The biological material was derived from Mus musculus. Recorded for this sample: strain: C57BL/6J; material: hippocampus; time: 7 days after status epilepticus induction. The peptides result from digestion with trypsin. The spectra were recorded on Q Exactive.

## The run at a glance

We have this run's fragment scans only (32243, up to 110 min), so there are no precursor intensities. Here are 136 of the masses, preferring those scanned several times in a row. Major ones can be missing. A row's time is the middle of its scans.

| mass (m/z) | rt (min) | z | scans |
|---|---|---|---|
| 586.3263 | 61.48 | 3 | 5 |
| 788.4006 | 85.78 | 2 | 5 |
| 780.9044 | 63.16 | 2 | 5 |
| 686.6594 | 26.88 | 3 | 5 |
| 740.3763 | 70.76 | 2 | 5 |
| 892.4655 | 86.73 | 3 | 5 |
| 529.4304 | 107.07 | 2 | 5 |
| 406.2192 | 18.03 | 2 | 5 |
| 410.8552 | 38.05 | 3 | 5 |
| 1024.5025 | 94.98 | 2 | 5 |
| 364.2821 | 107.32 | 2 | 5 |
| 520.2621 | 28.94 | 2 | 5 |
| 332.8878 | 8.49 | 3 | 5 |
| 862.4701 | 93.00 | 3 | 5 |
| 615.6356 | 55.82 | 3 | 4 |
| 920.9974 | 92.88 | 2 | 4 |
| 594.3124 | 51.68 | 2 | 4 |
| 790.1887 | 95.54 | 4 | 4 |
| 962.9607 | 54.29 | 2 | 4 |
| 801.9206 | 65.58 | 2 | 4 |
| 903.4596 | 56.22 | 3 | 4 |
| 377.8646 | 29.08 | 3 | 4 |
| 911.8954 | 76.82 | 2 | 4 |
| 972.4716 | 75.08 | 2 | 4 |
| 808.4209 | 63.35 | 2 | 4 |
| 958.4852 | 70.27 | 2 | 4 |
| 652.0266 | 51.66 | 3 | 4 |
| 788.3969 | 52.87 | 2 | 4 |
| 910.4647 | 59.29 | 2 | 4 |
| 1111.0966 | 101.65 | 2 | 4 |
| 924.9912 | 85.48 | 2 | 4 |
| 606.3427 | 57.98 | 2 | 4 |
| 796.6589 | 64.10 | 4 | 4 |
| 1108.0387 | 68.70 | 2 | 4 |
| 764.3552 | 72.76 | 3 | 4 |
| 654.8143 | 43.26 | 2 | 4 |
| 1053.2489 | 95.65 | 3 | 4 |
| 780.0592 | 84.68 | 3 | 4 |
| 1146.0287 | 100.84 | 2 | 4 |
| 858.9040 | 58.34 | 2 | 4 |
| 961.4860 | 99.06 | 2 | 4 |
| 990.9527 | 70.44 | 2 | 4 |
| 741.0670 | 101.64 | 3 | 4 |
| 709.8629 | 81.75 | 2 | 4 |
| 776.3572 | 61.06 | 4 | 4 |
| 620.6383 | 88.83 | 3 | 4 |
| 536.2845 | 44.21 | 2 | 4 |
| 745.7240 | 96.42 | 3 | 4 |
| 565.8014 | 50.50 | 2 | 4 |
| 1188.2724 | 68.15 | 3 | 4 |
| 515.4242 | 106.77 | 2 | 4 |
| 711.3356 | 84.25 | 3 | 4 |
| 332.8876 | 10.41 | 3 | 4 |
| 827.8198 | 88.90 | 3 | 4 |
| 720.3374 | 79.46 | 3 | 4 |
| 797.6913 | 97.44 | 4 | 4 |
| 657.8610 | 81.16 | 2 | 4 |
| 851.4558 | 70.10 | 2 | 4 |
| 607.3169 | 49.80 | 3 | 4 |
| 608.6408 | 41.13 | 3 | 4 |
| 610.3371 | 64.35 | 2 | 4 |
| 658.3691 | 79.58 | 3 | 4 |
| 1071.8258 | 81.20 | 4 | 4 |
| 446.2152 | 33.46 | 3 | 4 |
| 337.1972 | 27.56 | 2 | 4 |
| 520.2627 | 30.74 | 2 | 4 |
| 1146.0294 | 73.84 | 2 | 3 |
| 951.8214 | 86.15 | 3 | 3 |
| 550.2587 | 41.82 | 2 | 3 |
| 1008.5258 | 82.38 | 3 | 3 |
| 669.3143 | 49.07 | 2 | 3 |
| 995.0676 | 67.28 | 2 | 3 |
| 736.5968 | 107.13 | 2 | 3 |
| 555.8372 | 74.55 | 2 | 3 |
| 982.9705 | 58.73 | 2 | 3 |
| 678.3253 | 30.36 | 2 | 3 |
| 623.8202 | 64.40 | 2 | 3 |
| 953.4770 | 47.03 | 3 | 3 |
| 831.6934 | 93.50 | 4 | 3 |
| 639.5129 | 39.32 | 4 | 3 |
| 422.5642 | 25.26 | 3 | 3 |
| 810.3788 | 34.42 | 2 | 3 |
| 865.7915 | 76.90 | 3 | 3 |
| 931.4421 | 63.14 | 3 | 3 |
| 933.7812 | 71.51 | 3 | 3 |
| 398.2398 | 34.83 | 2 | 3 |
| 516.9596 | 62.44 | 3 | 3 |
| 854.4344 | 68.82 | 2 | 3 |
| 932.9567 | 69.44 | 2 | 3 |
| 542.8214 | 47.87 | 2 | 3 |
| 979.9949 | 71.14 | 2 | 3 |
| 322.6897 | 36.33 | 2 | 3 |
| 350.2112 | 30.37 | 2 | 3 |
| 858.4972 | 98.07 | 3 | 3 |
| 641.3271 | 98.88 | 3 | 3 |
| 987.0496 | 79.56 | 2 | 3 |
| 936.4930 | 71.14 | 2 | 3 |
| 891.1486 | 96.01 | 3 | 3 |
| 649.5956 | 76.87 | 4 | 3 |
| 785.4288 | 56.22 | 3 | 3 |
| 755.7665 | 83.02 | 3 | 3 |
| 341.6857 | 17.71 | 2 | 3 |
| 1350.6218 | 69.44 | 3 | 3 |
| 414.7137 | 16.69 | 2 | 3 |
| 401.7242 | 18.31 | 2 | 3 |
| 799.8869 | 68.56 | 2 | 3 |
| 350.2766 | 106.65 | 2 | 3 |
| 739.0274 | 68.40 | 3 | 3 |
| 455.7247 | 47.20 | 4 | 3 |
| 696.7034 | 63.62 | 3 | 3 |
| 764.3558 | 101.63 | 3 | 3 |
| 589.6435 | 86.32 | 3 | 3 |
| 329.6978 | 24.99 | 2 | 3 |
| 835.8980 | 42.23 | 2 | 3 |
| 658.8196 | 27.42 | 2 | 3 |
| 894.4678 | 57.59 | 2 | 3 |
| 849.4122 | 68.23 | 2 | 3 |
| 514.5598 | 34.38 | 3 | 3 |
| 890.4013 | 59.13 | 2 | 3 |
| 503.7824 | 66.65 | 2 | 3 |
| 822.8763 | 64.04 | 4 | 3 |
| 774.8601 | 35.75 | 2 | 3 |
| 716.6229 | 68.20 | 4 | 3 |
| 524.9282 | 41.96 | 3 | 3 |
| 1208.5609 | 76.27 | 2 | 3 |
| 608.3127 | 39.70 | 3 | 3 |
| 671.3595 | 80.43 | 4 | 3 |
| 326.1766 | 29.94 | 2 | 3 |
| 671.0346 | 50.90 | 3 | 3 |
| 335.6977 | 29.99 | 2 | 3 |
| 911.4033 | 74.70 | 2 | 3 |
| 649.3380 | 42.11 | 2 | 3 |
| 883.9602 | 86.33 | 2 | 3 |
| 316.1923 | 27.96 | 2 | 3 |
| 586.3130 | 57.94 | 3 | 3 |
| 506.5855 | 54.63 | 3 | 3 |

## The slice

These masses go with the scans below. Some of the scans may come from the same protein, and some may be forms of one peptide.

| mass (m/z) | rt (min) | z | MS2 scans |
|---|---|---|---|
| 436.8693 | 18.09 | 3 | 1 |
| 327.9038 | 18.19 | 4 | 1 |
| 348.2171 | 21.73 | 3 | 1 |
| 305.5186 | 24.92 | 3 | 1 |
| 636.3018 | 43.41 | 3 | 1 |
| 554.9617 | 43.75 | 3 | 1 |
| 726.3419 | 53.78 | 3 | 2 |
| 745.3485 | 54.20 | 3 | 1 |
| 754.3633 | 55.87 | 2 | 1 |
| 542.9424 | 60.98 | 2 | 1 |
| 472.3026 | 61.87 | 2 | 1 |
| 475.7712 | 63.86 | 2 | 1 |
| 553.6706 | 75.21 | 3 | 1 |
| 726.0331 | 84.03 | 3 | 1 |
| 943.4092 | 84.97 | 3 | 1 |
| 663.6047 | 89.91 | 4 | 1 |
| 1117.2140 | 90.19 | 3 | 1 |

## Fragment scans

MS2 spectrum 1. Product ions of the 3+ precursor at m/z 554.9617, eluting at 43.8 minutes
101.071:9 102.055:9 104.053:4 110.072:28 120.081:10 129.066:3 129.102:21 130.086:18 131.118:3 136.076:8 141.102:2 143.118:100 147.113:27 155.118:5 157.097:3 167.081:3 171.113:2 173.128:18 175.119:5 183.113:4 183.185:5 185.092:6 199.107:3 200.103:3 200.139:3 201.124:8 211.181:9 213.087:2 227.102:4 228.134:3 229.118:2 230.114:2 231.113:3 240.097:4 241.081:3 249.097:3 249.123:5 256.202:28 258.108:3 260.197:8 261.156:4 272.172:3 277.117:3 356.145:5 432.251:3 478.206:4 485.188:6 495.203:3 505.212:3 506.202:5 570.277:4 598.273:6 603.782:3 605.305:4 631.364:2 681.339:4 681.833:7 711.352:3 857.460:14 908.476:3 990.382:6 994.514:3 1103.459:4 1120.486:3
Marked peaks:
147.113	y1 +K
260.197	y2 +I
631.364	y5 +EEL
857.460	y7 +PE
994.514	y8 +H
171.113	b1 +[+57.0215]-L
129.102	y1-H2O
130.086	y1-NH3
681.339	y11-H2O++
681.833	y11-NH3++
143.118	a1
256.202	a2
199.107	internal PE-CO
227.102	internal PE
230.114	internal QE-CO
240.097	internal QE-H2O
258.108	internal QE
356.145	internal PEE
485.188	internal PEEE
598.273	internal PEEEL
711.352	internal PEEELI
101.071	immonium Q
102.055	immonium E
110.072	immonium H
Possible peptides:
#1 [+57.0215]-LIQEQHPEEELIK (confidence 0.90)
From: Spectrin alpha chain, non-erythrocytic 1 (Sptan1, P16546)

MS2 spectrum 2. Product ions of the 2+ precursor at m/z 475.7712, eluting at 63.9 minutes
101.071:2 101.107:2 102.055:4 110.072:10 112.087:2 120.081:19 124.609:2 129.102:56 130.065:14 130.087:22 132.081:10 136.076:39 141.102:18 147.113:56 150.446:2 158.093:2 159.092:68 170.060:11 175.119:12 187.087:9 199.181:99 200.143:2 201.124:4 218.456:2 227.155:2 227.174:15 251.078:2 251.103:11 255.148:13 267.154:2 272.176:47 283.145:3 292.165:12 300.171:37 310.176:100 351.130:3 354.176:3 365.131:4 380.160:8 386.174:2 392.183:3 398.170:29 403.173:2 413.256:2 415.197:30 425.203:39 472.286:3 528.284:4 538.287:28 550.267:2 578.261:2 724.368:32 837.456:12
Marked peaks:
147.113	y1 +K
310.176	y2 +Y
837.456	y6
300.171	b2 +LW
415.197	b3 +D
528.284	b4 +L
129.102	y1-H2O
130.087	y1-NH3
292.165	y2-H2O
272.176	a2
199.181	internal LL-CO
227.174	internal LL
101.107	immonium K
136.076	immonium Y
159.092	immonium W
Possible peptides:
#1 LWDLLYK (confidence 0.99)
From: Pecanex-like protein 3 (Pcnx3, Q8VI59)

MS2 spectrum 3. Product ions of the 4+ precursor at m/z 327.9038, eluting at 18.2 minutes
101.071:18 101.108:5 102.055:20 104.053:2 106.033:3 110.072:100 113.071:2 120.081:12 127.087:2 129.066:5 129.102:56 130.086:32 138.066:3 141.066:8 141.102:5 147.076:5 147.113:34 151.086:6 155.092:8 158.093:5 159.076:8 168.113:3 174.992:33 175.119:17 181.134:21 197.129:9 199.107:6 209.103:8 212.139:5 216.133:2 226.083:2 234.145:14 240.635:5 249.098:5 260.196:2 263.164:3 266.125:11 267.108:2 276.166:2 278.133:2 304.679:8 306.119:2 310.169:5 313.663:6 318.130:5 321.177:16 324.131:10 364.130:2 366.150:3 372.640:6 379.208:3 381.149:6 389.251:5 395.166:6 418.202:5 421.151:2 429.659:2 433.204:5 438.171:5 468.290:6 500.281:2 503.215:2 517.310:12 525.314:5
Marked peaks:
147.113	y1 +K
234.145	y2 +S
321.177	y3 +S
366.150	b3 +NNH
503.215	b4 +H
381.149	b6++ +EE
438.171	b7++ +N
129.102	y1-H2O
130.086	y1-NH3
216.133	y2-H2O
372.640	b6-NH3++
429.659	b7-NH3++
101.108	immonium K
102.055	immonium E
110.072	immonium H
Possible peptides:
#1 NNHHEENISSK (confidence 0.99)
From: Spectrin alpha chain, non-erythrocytic 1 (Sptan1, P16546)

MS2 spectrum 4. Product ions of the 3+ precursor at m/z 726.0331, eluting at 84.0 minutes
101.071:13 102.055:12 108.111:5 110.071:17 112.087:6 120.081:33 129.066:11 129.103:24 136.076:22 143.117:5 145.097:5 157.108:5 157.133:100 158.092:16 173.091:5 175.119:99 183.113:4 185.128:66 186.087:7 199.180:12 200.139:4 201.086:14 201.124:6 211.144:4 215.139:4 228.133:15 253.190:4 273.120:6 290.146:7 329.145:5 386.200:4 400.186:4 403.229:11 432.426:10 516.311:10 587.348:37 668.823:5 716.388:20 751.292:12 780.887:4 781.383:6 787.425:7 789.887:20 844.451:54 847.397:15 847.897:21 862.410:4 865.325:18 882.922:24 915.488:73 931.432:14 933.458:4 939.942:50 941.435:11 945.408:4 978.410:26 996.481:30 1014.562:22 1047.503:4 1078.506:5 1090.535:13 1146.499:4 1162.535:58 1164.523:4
Marked peaks: -
Possible peptides: not identified

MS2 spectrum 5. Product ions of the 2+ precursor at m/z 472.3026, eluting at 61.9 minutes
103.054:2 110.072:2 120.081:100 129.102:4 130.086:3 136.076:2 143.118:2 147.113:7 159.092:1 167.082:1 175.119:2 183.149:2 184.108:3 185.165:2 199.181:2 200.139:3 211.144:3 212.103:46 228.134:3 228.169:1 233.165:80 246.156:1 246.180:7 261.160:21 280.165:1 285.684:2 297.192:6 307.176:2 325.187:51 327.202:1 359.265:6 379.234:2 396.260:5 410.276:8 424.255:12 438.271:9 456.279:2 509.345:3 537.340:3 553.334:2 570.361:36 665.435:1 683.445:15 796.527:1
Marked peaks:
147.113	y1 +K
246.180	y2 +V
359.265	y3 +I
570.361	y5 +PN
285.684	y5++
683.445	y6 +I
796.527	y7 +I
261.160	b2 +FI
129.102	y1-H2O
130.086	y1-NH3
228.169	y2-H2O
456.279	y4-NH3
553.334	y5-NH3
233.165	a2
183.149	internal IP-CO
184.108	internal PN-CO
200.139	internal NI-CO
211.144	internal IP
212.103	internal PN
228.134	internal NI
325.187	internal IPN
327.202	internal NIV
424.255	internal PNIV
438.271	internal IIPN
120.081	immonium F
Possible peptides:
#1 FIIPNIVK (confidence 0.99)
From: L-lactate dehydrogenase A chain (Ldha, P06151)

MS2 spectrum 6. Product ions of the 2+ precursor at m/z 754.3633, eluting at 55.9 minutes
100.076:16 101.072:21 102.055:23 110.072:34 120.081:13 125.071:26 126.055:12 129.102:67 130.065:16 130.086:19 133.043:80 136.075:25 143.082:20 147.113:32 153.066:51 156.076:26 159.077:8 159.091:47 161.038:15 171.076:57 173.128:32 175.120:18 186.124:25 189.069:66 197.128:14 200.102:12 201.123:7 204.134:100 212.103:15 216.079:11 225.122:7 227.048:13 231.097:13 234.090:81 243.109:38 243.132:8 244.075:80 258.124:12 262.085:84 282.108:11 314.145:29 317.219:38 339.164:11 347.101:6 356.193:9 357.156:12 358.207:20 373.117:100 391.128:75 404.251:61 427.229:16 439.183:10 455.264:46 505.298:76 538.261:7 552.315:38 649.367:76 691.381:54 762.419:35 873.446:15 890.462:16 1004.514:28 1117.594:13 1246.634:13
Marked peaks:
147.113	y1 +K
204.134	y2 +G
317.219	y3 +L
404.251	y4 +S
505.298	y5 +T
691.381	y6 +W
762.419	y7 +A
1004.514	y9 +NQ
1117.594	y10 +L
1246.634	y11 +E
262.085	b2 +C[+57.0215]T
391.128	b3 +E
129.102	y1-H2O
130.086	y1-NH3
186.124	y2-H2O
873.446	y8-NH3
244.075	b2-H2O
373.117	b3-H2O
133.043	a1
234.090	a2
173.128	internal SL-CO
200.102	internal QA
201.123	internal SL
225.122	internal EL-H2O
231.097	internal TE
243.109	internal NQ
243.132	internal EL
258.124	internal AW
314.145	internal NQA
356.193	internal LNQ
427.229	internal LNQA
101.072	immonium Q
102.055	immonium E
159.091	immonium W
Possible peptides:
#1 C[+57.0215]TELNQAWTSLGK (confidence 0.99)
From: Spectrin alpha chain, non-erythrocytic 1 (Sptan1, P16546)
Further peaks fit a co-eluting peptide: ASGTGGLSLLPPPPGGK [z=2] - b2 159.077, y4 358.207, y5 455.264, y6 552.315, y7 649.367

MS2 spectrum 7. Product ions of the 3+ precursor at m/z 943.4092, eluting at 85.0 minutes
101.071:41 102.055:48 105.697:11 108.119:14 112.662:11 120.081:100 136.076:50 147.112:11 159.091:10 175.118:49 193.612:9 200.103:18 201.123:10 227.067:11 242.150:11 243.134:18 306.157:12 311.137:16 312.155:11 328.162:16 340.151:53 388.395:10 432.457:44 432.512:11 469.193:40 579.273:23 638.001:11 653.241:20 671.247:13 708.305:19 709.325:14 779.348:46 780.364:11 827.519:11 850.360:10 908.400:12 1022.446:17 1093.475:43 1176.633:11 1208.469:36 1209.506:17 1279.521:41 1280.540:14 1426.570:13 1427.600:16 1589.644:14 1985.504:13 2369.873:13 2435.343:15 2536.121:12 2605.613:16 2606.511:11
Marked peaks:
175.118	y1 +R
306.157	y2 +M
579.273	y4 +SW
708.305	y5 +E
779.348	y6 +A
908.400	y7 +E
1022.446	y8 +N
1093.475	y9 +A
1279.521	y11 +AD
1589.644	y13 +YF
227.067	b2 +[-17.0265]-QD
340.151	b3 +L
469.193	b4 +E
671.247	b6 +DS
850.360	y14-H2O++
653.241	b6-H2O
312.155	a3
200.103	internal QA
201.123	internal SL
242.150	internal LQ
243.134	internal LE
311.137	internal YF
328.162	internal QAQ
101.071	immonium Q
102.055	immonium E
120.081	immonium F
136.076	immonium Y
159.091	immonium W
Possible peptides:
#1 [-17.0265]-QDLEDSLQAQQYFADANEAESWMR (confidence 0.99)
From: Spectrin alpha chain, non-erythrocytic 1 (Sptan1, P16546)

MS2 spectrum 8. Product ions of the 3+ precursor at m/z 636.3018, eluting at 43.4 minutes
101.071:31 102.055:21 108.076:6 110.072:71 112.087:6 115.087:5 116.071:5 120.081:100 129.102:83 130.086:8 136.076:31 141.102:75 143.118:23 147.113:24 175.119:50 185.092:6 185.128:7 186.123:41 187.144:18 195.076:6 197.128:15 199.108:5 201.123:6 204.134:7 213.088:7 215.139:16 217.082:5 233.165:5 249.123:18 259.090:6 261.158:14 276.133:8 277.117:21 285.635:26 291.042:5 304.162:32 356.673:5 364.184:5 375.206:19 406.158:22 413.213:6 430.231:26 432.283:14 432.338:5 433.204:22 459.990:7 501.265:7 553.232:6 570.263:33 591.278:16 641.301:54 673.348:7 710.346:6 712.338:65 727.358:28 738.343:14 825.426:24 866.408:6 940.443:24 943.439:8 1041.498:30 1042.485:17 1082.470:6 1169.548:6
Marked peaks:
175.119	y1 +R
304.162	y2 +E
433.204	y3 +E
570.263	y4 +H
285.635	y4++
641.301	y5 +A
712.338	y6 +A
356.673	y6++
825.426	y7 +L
413.213	y7++
940.443	y8 +D
1041.498	y9 +T
1169.548	y10 +Q
186.123	b1 +[+57.0215]-K
591.278	b4 +FEE
738.343	b5 +F
866.408	b6 +Q
1082.470	b8 +TD
553.232	y4-NH3
277.117	y4-NH3++
710.346	a5
185.128	internal LA
217.082	internal TD
276.133	internal FQ
406.158	internal FEE
101.071	immonium Q
102.055	immonium E
110.072	immonium H
112.087	immonium R-NH3
120.081	immonium F
Possible peptides:
#1 [+57.0215]-KFEEFQTDLAAHEER (confidence 0.65)
#2 something unlisted (confidence 0.35)
From: Spectrin alpha chain, non-erythrocytic 1 (Sptan1, P16546), if the peptide is right

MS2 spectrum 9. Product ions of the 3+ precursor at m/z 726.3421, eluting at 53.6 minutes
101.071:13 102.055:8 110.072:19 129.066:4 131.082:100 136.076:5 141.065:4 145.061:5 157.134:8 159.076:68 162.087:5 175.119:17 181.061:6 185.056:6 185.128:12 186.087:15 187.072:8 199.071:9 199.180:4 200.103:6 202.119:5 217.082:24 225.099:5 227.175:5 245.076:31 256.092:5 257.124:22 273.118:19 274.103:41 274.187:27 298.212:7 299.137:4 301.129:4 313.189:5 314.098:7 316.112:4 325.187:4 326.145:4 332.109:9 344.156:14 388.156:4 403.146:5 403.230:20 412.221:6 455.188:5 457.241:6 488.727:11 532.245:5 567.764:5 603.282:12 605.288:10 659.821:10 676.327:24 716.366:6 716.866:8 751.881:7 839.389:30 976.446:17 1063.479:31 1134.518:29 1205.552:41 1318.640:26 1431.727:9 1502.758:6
Marked peaks:
175.119	y1 +R
274.187	y2 +V
403.230	y3 +E
202.119	y3++
605.288	y5 +SD
676.327	y6 +A
839.389	y7 +Y
976.446	y8 +H
488.727	y8++
1063.479	y9 +S
532.245	y9++
1134.518	y10 +A
567.764	y10++
1205.552	y11 +A
603.282	y11++
1318.640	y12 +L
659.821	y12++
1431.727	y13 +L
716.366	y13++
1502.758	y14 +A
751.881	y14++
159.076	b2 +SA
274.103	b3 +D
403.146	b4 +E
141.065	b2-H2O
256.092	b3-H2O
131.082	a2
145.061	internal SG
157.134	internal AL-CO
185.128	internal AL
186.087	internal GQ
187.072	internal AD
199.071	internal ES-H2O
199.180	internal LL-CO
200.103	internal QA
217.082	internal ES
225.099	internal SH
227.175	internal LL
245.076	internal DE
257.124	internal GQA
273.118	internal SGQ
298.212	internal ALL
301.129	internal HY
313.189	internal QAL
314.098	internal DES-H2O
316.112	internal ADE
332.109	internal DES
344.156	internal SGQA
101.071	immonium Q
102.055	immonium E
110.072	immonium H
136.076	immonium Y
716.866	y13++ isotope
Possible peptides:
#1 SADESGQALLAASHYASDEVR (confidence 0.99)
From: Spectrin alpha chain, non-erythrocytic 1 (Sptan1, P16546)

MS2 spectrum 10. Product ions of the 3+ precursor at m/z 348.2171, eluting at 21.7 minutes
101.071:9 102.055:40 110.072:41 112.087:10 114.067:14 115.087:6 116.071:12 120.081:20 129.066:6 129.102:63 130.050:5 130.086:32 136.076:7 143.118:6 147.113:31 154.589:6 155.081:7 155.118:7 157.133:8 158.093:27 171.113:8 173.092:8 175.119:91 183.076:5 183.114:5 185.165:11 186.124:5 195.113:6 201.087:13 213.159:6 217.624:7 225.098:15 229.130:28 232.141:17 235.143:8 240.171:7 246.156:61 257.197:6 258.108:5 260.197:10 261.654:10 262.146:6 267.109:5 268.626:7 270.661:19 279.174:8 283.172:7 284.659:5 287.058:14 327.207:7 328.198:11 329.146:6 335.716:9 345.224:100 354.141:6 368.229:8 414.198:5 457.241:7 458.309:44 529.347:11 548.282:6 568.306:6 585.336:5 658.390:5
Marked peaks:
175.119	y1 +R
246.156	y2 +A
345.224	y3 +V
458.309	y4 +L
529.347	y5 +A
658.390	y6 +E
257.197	b2 +KK
129.102	b2++
585.336	b5 +QEA
158.093	y1-NH3
229.130	y2-NH3
328.198	y3-NH3
240.171	b2-NH3
368.229	b3-NH3
568.306	b5-NH3
284.659	b5-NH3++
143.118	internal VA-CO
171.113	internal VA
173.092	internal EA-CO
183.076	internal EA-H2O
185.165	internal LV-CO
201.087	internal EA
213.159	internal LV
258.108	internal QE
329.146	internal QEA
457.241	internal KQEA
101.071	immonium Q
102.055	immonium E
112.087	immonium R-NH3
Possible peptides:
#1 KKQEALVAR (confidence 0.99)
From: Spectrin alpha chain, non-erythrocytic 1 (Sptan1, P16546)

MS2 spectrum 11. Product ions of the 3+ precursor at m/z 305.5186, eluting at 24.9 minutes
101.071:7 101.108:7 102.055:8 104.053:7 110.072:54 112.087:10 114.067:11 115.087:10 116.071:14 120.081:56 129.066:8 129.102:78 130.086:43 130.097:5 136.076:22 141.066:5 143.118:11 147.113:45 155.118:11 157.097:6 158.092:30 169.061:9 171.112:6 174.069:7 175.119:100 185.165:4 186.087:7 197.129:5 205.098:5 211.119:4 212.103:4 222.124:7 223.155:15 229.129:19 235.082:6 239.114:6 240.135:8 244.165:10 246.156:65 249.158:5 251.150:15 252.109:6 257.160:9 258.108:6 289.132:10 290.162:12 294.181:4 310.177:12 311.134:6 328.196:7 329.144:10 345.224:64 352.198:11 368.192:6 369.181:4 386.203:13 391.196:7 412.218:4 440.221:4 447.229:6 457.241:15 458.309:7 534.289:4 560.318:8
Against scan 10, this peptide measures about 128.10 Da lighter. Shared peaks include scan 10's y1, y2, y3 and y4. Moved by the same mass: that scan's b5 to 457.241 (b4 here).
Marked peaks:
175.119	y1 +R
246.156	y2 +A
345.224	y3 +V
458.309	y4 +L
257.160	b2 +KQ
386.203	b3 +E
457.241	b4 +A
158.092	y1-NH3
229.129	y2-NH3
328.196	y3-NH3
240.135	b2-NH3
120.081	b2-H2O++
368.192	b3-H2O
369.181	b3-NH3
101.108	a1
143.118	internal VA-CO
171.112	internal VA
258.108	internal QE
311.134	internal QEA-H2O
329.144	internal QEA
101.071	immonium Q
102.055	immonium E
112.087	immonium R-NH3
Possible peptides:
#1 KQEALVAR (confidence 0.99)
From: Spectrin alpha chain, non-erythrocytic 1 (Sptan1, P16546)

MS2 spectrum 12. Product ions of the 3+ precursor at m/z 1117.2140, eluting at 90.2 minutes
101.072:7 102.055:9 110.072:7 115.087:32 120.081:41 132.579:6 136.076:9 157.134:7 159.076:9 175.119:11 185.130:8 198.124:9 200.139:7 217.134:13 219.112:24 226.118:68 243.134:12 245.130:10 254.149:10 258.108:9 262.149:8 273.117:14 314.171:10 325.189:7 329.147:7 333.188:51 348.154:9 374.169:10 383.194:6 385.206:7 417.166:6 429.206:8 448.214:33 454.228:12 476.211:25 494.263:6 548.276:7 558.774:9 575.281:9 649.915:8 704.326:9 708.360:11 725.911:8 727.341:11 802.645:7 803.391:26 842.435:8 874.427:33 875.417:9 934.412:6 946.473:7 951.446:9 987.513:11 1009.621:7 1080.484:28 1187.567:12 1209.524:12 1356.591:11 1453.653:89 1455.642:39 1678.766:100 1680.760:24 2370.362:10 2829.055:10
Marked peaks:
175.119	y1 +R
262.149	y2 +S
333.188	y3 +A
448.214	y4 +D
708.360	y6 +FI
951.446	y8 +NE
1080.484	y9 +E
1209.524	y10 +E
1356.591	y11 +F
1453.653	y12 +P
727.341	y12++
1678.766	y14 +PQ
219.112	b2 +FA
348.154	b3 +E
476.211	b4 +Q
575.281	b5 +V
704.326	b6 +E
803.391	b7 +V
874.427	b8 +A
987.513	b9 +I
934.412	y8-NH3
157.134	internal AI-CO
159.076	internal SA
185.130	internal AI
198.124	internal PQ-CO
217.134	internal PF-CO
226.118	internal PQ
243.134	internal IE
245.130	internal PF
258.108	internal EQ
273.117	internal SAN
314.171	internal AIE
374.169	internal PFE
385.206	internal AIEA
101.072	immonium Q
102.055	immonium E
120.081	immonium F
Possible peptides:
#1 FAEQVEVAIEALSANVPQPFEENEFIDASR (confidence 0.99)
From: Catenin alpha-2 (Ctnna2, Q61301)

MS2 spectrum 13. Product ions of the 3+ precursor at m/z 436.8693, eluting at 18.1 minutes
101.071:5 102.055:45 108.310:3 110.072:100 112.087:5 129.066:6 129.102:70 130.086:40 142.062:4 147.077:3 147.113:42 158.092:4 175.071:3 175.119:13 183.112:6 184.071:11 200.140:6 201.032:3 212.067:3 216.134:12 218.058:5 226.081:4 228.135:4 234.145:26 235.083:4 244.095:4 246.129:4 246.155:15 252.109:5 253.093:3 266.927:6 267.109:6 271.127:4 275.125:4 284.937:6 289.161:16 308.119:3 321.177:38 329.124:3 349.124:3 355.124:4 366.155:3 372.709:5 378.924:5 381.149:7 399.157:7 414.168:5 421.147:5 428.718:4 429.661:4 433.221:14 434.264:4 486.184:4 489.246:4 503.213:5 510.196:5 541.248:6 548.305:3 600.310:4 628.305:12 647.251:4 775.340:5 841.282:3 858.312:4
The same neutral mass as scan 3, in a different charge state and at about the same time. Recurring here: that scan's b3, b4, b6++, y1, y2 and y3.
Marked peaks:
147.113	y1 +K
234.145	y2 +S
321.177	y3 +S
434.264	y4 +I
548.305	y5 +N
366.155	b3 +NNH
503.213	b4 +H
252.109	b4++
381.149	b6++ +EE
129.102	y1-H2O
130.086	y1-NH3
216.134	y2-H2O
212.067	b2-NH3
349.124	b3-NH3
486.184	b4-NH3
308.119	b5-NH3++
858.312	b7-NH3
429.661	b7-NH3++
147.077	internal SS-CO
175.071	internal SS
200.140	internal NI-CO
226.081	internal EN-H2O
228.135	internal NI
244.095	internal EN
267.109	internal HE
275.125	internal HH
510.196	internal HEEN
102.055	immonium E
110.072	immonium H
Possible peptides:
#1 NNHHEENISSK (confidence 0.99)
From: Spectrin alpha chain, non-erythrocytic 1 (Sptan1, P16546)

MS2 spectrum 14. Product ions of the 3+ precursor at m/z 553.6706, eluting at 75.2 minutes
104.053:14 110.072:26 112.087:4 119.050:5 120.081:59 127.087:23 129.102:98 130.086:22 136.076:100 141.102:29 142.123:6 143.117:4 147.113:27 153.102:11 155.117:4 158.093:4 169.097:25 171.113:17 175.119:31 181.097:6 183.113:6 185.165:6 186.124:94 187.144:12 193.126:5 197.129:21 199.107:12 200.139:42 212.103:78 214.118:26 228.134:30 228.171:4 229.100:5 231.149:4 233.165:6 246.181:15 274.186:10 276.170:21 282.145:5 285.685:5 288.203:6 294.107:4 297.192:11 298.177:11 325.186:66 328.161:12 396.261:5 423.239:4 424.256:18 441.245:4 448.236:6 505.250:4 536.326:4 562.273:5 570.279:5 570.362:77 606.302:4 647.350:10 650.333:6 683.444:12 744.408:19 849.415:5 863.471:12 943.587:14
Relative to scan 5, this peptide measures about 715.40 Da heavier. The peaks in common include scan 5's y1, y2, y5, y5++ and y6.
Marked peaks:
147.113	y1 +K
246.181	y2 +V
570.362	y5 +PNI
285.685	y5++
683.444	y6 +I
943.587	y8 +FI
214.118	b2 +NV
328.161	b3 +N
441.245	b4 +I
863.471	b7 +FKF
129.102	y1-H2O
130.086	y1-NH3
228.171	y2-H2O
423.239	b4-H2O
186.124	a2
325.186	internal IPN
424.256	internal PNIV
536.326	internal IFKF
120.081	immonium F
Possible peptides:
#1 NVNIFKFIIPNIVK (confidence 0.99)
From: L-lactate dehydrogenase A chain (Ldha, P06151)

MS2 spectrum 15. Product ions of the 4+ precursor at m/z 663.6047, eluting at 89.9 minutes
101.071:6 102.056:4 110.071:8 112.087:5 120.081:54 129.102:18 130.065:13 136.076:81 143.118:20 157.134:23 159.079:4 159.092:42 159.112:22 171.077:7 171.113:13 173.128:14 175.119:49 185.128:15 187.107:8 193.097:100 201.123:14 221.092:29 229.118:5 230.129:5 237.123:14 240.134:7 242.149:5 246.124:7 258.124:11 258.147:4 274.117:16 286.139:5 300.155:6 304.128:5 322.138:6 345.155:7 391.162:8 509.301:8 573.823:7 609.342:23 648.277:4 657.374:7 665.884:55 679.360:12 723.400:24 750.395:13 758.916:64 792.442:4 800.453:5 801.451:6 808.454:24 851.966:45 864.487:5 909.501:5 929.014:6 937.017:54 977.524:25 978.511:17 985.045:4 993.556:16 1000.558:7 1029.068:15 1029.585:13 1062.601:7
Marked peaks:
175.119	y1 +R
509.301	y8++
573.823	y9++ +E
609.342	y10++ +A
665.884	y11++ +L
723.400	y12++ +D
758.916	y13++ +A
808.454	y14++ +V
851.966	y15++ +S
937.017	y17++ +GL
993.556	y18++ +I
221.092	b2 +GY
322.138	b3 +T
800.453	y6-NH3
657.374	y11-NH3++
750.395	y13-NH3++
985.045	y18-NH3++
304.128	b3-H2O
391.162	b4-H2O
648.277	b6-H2O
193.097	a2
143.118	internal IG-CO
157.134	internal AI-CO
159.112	internal SV-CO
171.113	internal IG
173.128	internal LS-CO
185.128	internal AI
187.107	internal SV
201.123	internal LS
229.118	internal DL
230.129	internal WA-CO
240.134	internal GLS-H2O
242.149	internal AIG
246.124	internal SW-CO
258.124	internal WA
258.147	internal GLS
274.117	internal SW
286.139	internal VAD
300.155	internal ADL
345.155	internal SWA
102.056	immonium E
112.087	immonium R-NH3
136.076	immonium Y
159.092	immonium W
Possible peptides:
#1 GYTSWAIGLSVADLAESIMKNLRR (confidence 0.99)
From: L-lactate dehydrogenase A chain (Ldha, P06151)

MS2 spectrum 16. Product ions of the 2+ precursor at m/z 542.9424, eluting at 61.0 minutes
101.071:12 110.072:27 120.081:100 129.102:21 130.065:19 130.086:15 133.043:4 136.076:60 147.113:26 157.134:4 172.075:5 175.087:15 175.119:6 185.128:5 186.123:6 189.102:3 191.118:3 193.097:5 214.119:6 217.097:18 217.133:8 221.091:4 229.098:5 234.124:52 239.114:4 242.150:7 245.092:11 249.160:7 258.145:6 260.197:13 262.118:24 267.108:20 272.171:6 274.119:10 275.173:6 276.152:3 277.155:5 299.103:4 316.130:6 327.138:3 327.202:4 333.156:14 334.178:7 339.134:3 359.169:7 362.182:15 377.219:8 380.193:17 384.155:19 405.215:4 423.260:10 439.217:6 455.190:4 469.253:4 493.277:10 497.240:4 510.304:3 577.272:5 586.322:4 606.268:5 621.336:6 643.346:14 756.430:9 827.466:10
Marked peaks: -
Possible peptides: none found

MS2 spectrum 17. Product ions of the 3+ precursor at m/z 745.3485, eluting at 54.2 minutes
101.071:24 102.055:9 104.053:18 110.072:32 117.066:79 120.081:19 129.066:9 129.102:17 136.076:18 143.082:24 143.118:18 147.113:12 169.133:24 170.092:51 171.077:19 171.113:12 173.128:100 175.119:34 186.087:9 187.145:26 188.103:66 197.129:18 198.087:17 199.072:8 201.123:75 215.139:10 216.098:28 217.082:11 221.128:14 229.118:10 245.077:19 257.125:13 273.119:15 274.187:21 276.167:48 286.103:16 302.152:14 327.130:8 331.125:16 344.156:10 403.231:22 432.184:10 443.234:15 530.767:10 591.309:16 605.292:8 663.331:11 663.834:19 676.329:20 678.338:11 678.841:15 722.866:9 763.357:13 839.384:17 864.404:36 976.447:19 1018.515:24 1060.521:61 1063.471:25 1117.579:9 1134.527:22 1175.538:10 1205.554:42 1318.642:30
Relative to scan 9, the neutral mass is about 57.02 Da heavier. Recurring here: that scan's y5, y6, y7, y8, y9, y10, y11 and y12. Shifted by that mass: that scan's b2 to 216.098, b3 to 331.125.
Marked peaks:
175.119	y1 +R
274.187	y2 +V
403.231	y3 +E
605.292	y5 +SD
676.329	y6 +A
839.384	y7 +Y
976.447	y8 +H
1063.471	y9 +S
1134.527	y10 +A
1205.554	y11 +A
1318.642	y12 +L
216.098	b2 +[+57.0215]-SA
331.125	b3 +D
198.087	b2-H2O
117.066	a1
188.103	a2
257.125	internal GQA
273.119	internal SGQ
344.156	internal SGQA
101.071	immonium Q
102.055	immonium E
110.072	immonium H
136.076	immonium Y
Possible peptides:
#1 [+57.0215]-SADESGQALLAASHYASDEVR (confidence 0.75)
#2 something unlisted (confidence 0.25)
From: Spectrin alpha chain, non-erythrocytic 1 (Sptan1, P16546), if the peptide is right

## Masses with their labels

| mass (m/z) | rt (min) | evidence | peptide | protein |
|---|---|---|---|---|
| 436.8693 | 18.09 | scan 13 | NNHHEENISSK | Sptan1 |
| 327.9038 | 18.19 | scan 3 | NNHHEENISSK | Sptan1 |
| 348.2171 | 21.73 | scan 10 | KKQEALVAR | Sptan1 |
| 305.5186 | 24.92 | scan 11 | KQEALVAR | Sptan1 |
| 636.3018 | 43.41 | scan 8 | [+57.0215]-KFEEFQTDLAAHEER (uncertain) | Sptan1, if the peptide is right |
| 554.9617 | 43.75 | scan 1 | [+57.0215]-LIQEQHPEEELIK | Sptan1 |
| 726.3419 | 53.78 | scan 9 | SADESGQALLAASHYASDEVR | Sptan1 |
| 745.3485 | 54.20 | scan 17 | [+57.0215]-SADESGQALLAASHYASDEVR (uncertain) | Sptan1, if the peptide is right |
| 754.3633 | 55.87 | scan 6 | C[+57.0215]TELNQAWTSLGK | Sptan1 |
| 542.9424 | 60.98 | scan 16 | unknown | - |
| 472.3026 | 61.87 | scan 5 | FIIPNIVK | Ldha |
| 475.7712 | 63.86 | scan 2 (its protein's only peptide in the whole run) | LWDLLYK | Pcnx3 (rests on one peptide) |
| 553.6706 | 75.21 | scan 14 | NVNIFKFIIPNIVK | Ldha |
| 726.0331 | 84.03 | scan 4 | unknown | - |
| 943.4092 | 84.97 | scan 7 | [-17.0265]-QDLEDSLQAQQYFADANEAESWMR | Sptan1 |
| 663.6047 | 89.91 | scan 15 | GYTSWAIGLSVADLAESIMKNLRR | Ldha |
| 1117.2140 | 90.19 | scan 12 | FAEQVEVAIEALSANVPQPFEENEFIDASR | Ctnna2 |

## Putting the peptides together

- Scans 1, 3, 6, 7, 9, 10, 11 and 13: 7 peptides of Spectrin alpha chain, non-erythrocytic 1 (Sptan1, P16546). These scans cover residues 215-227, 419-439, 757-765, 884-907, 1314-1326 and 1940-1950 of its 2472 residues. Scans 8 and 17 may belong here too.
- Scans 5, 14 and 15: 3 peptides of L-lactate dehydrogenase A chain (Ldha, P06151). These scans cover residues 113-126 and 246-269 of its 332 residues.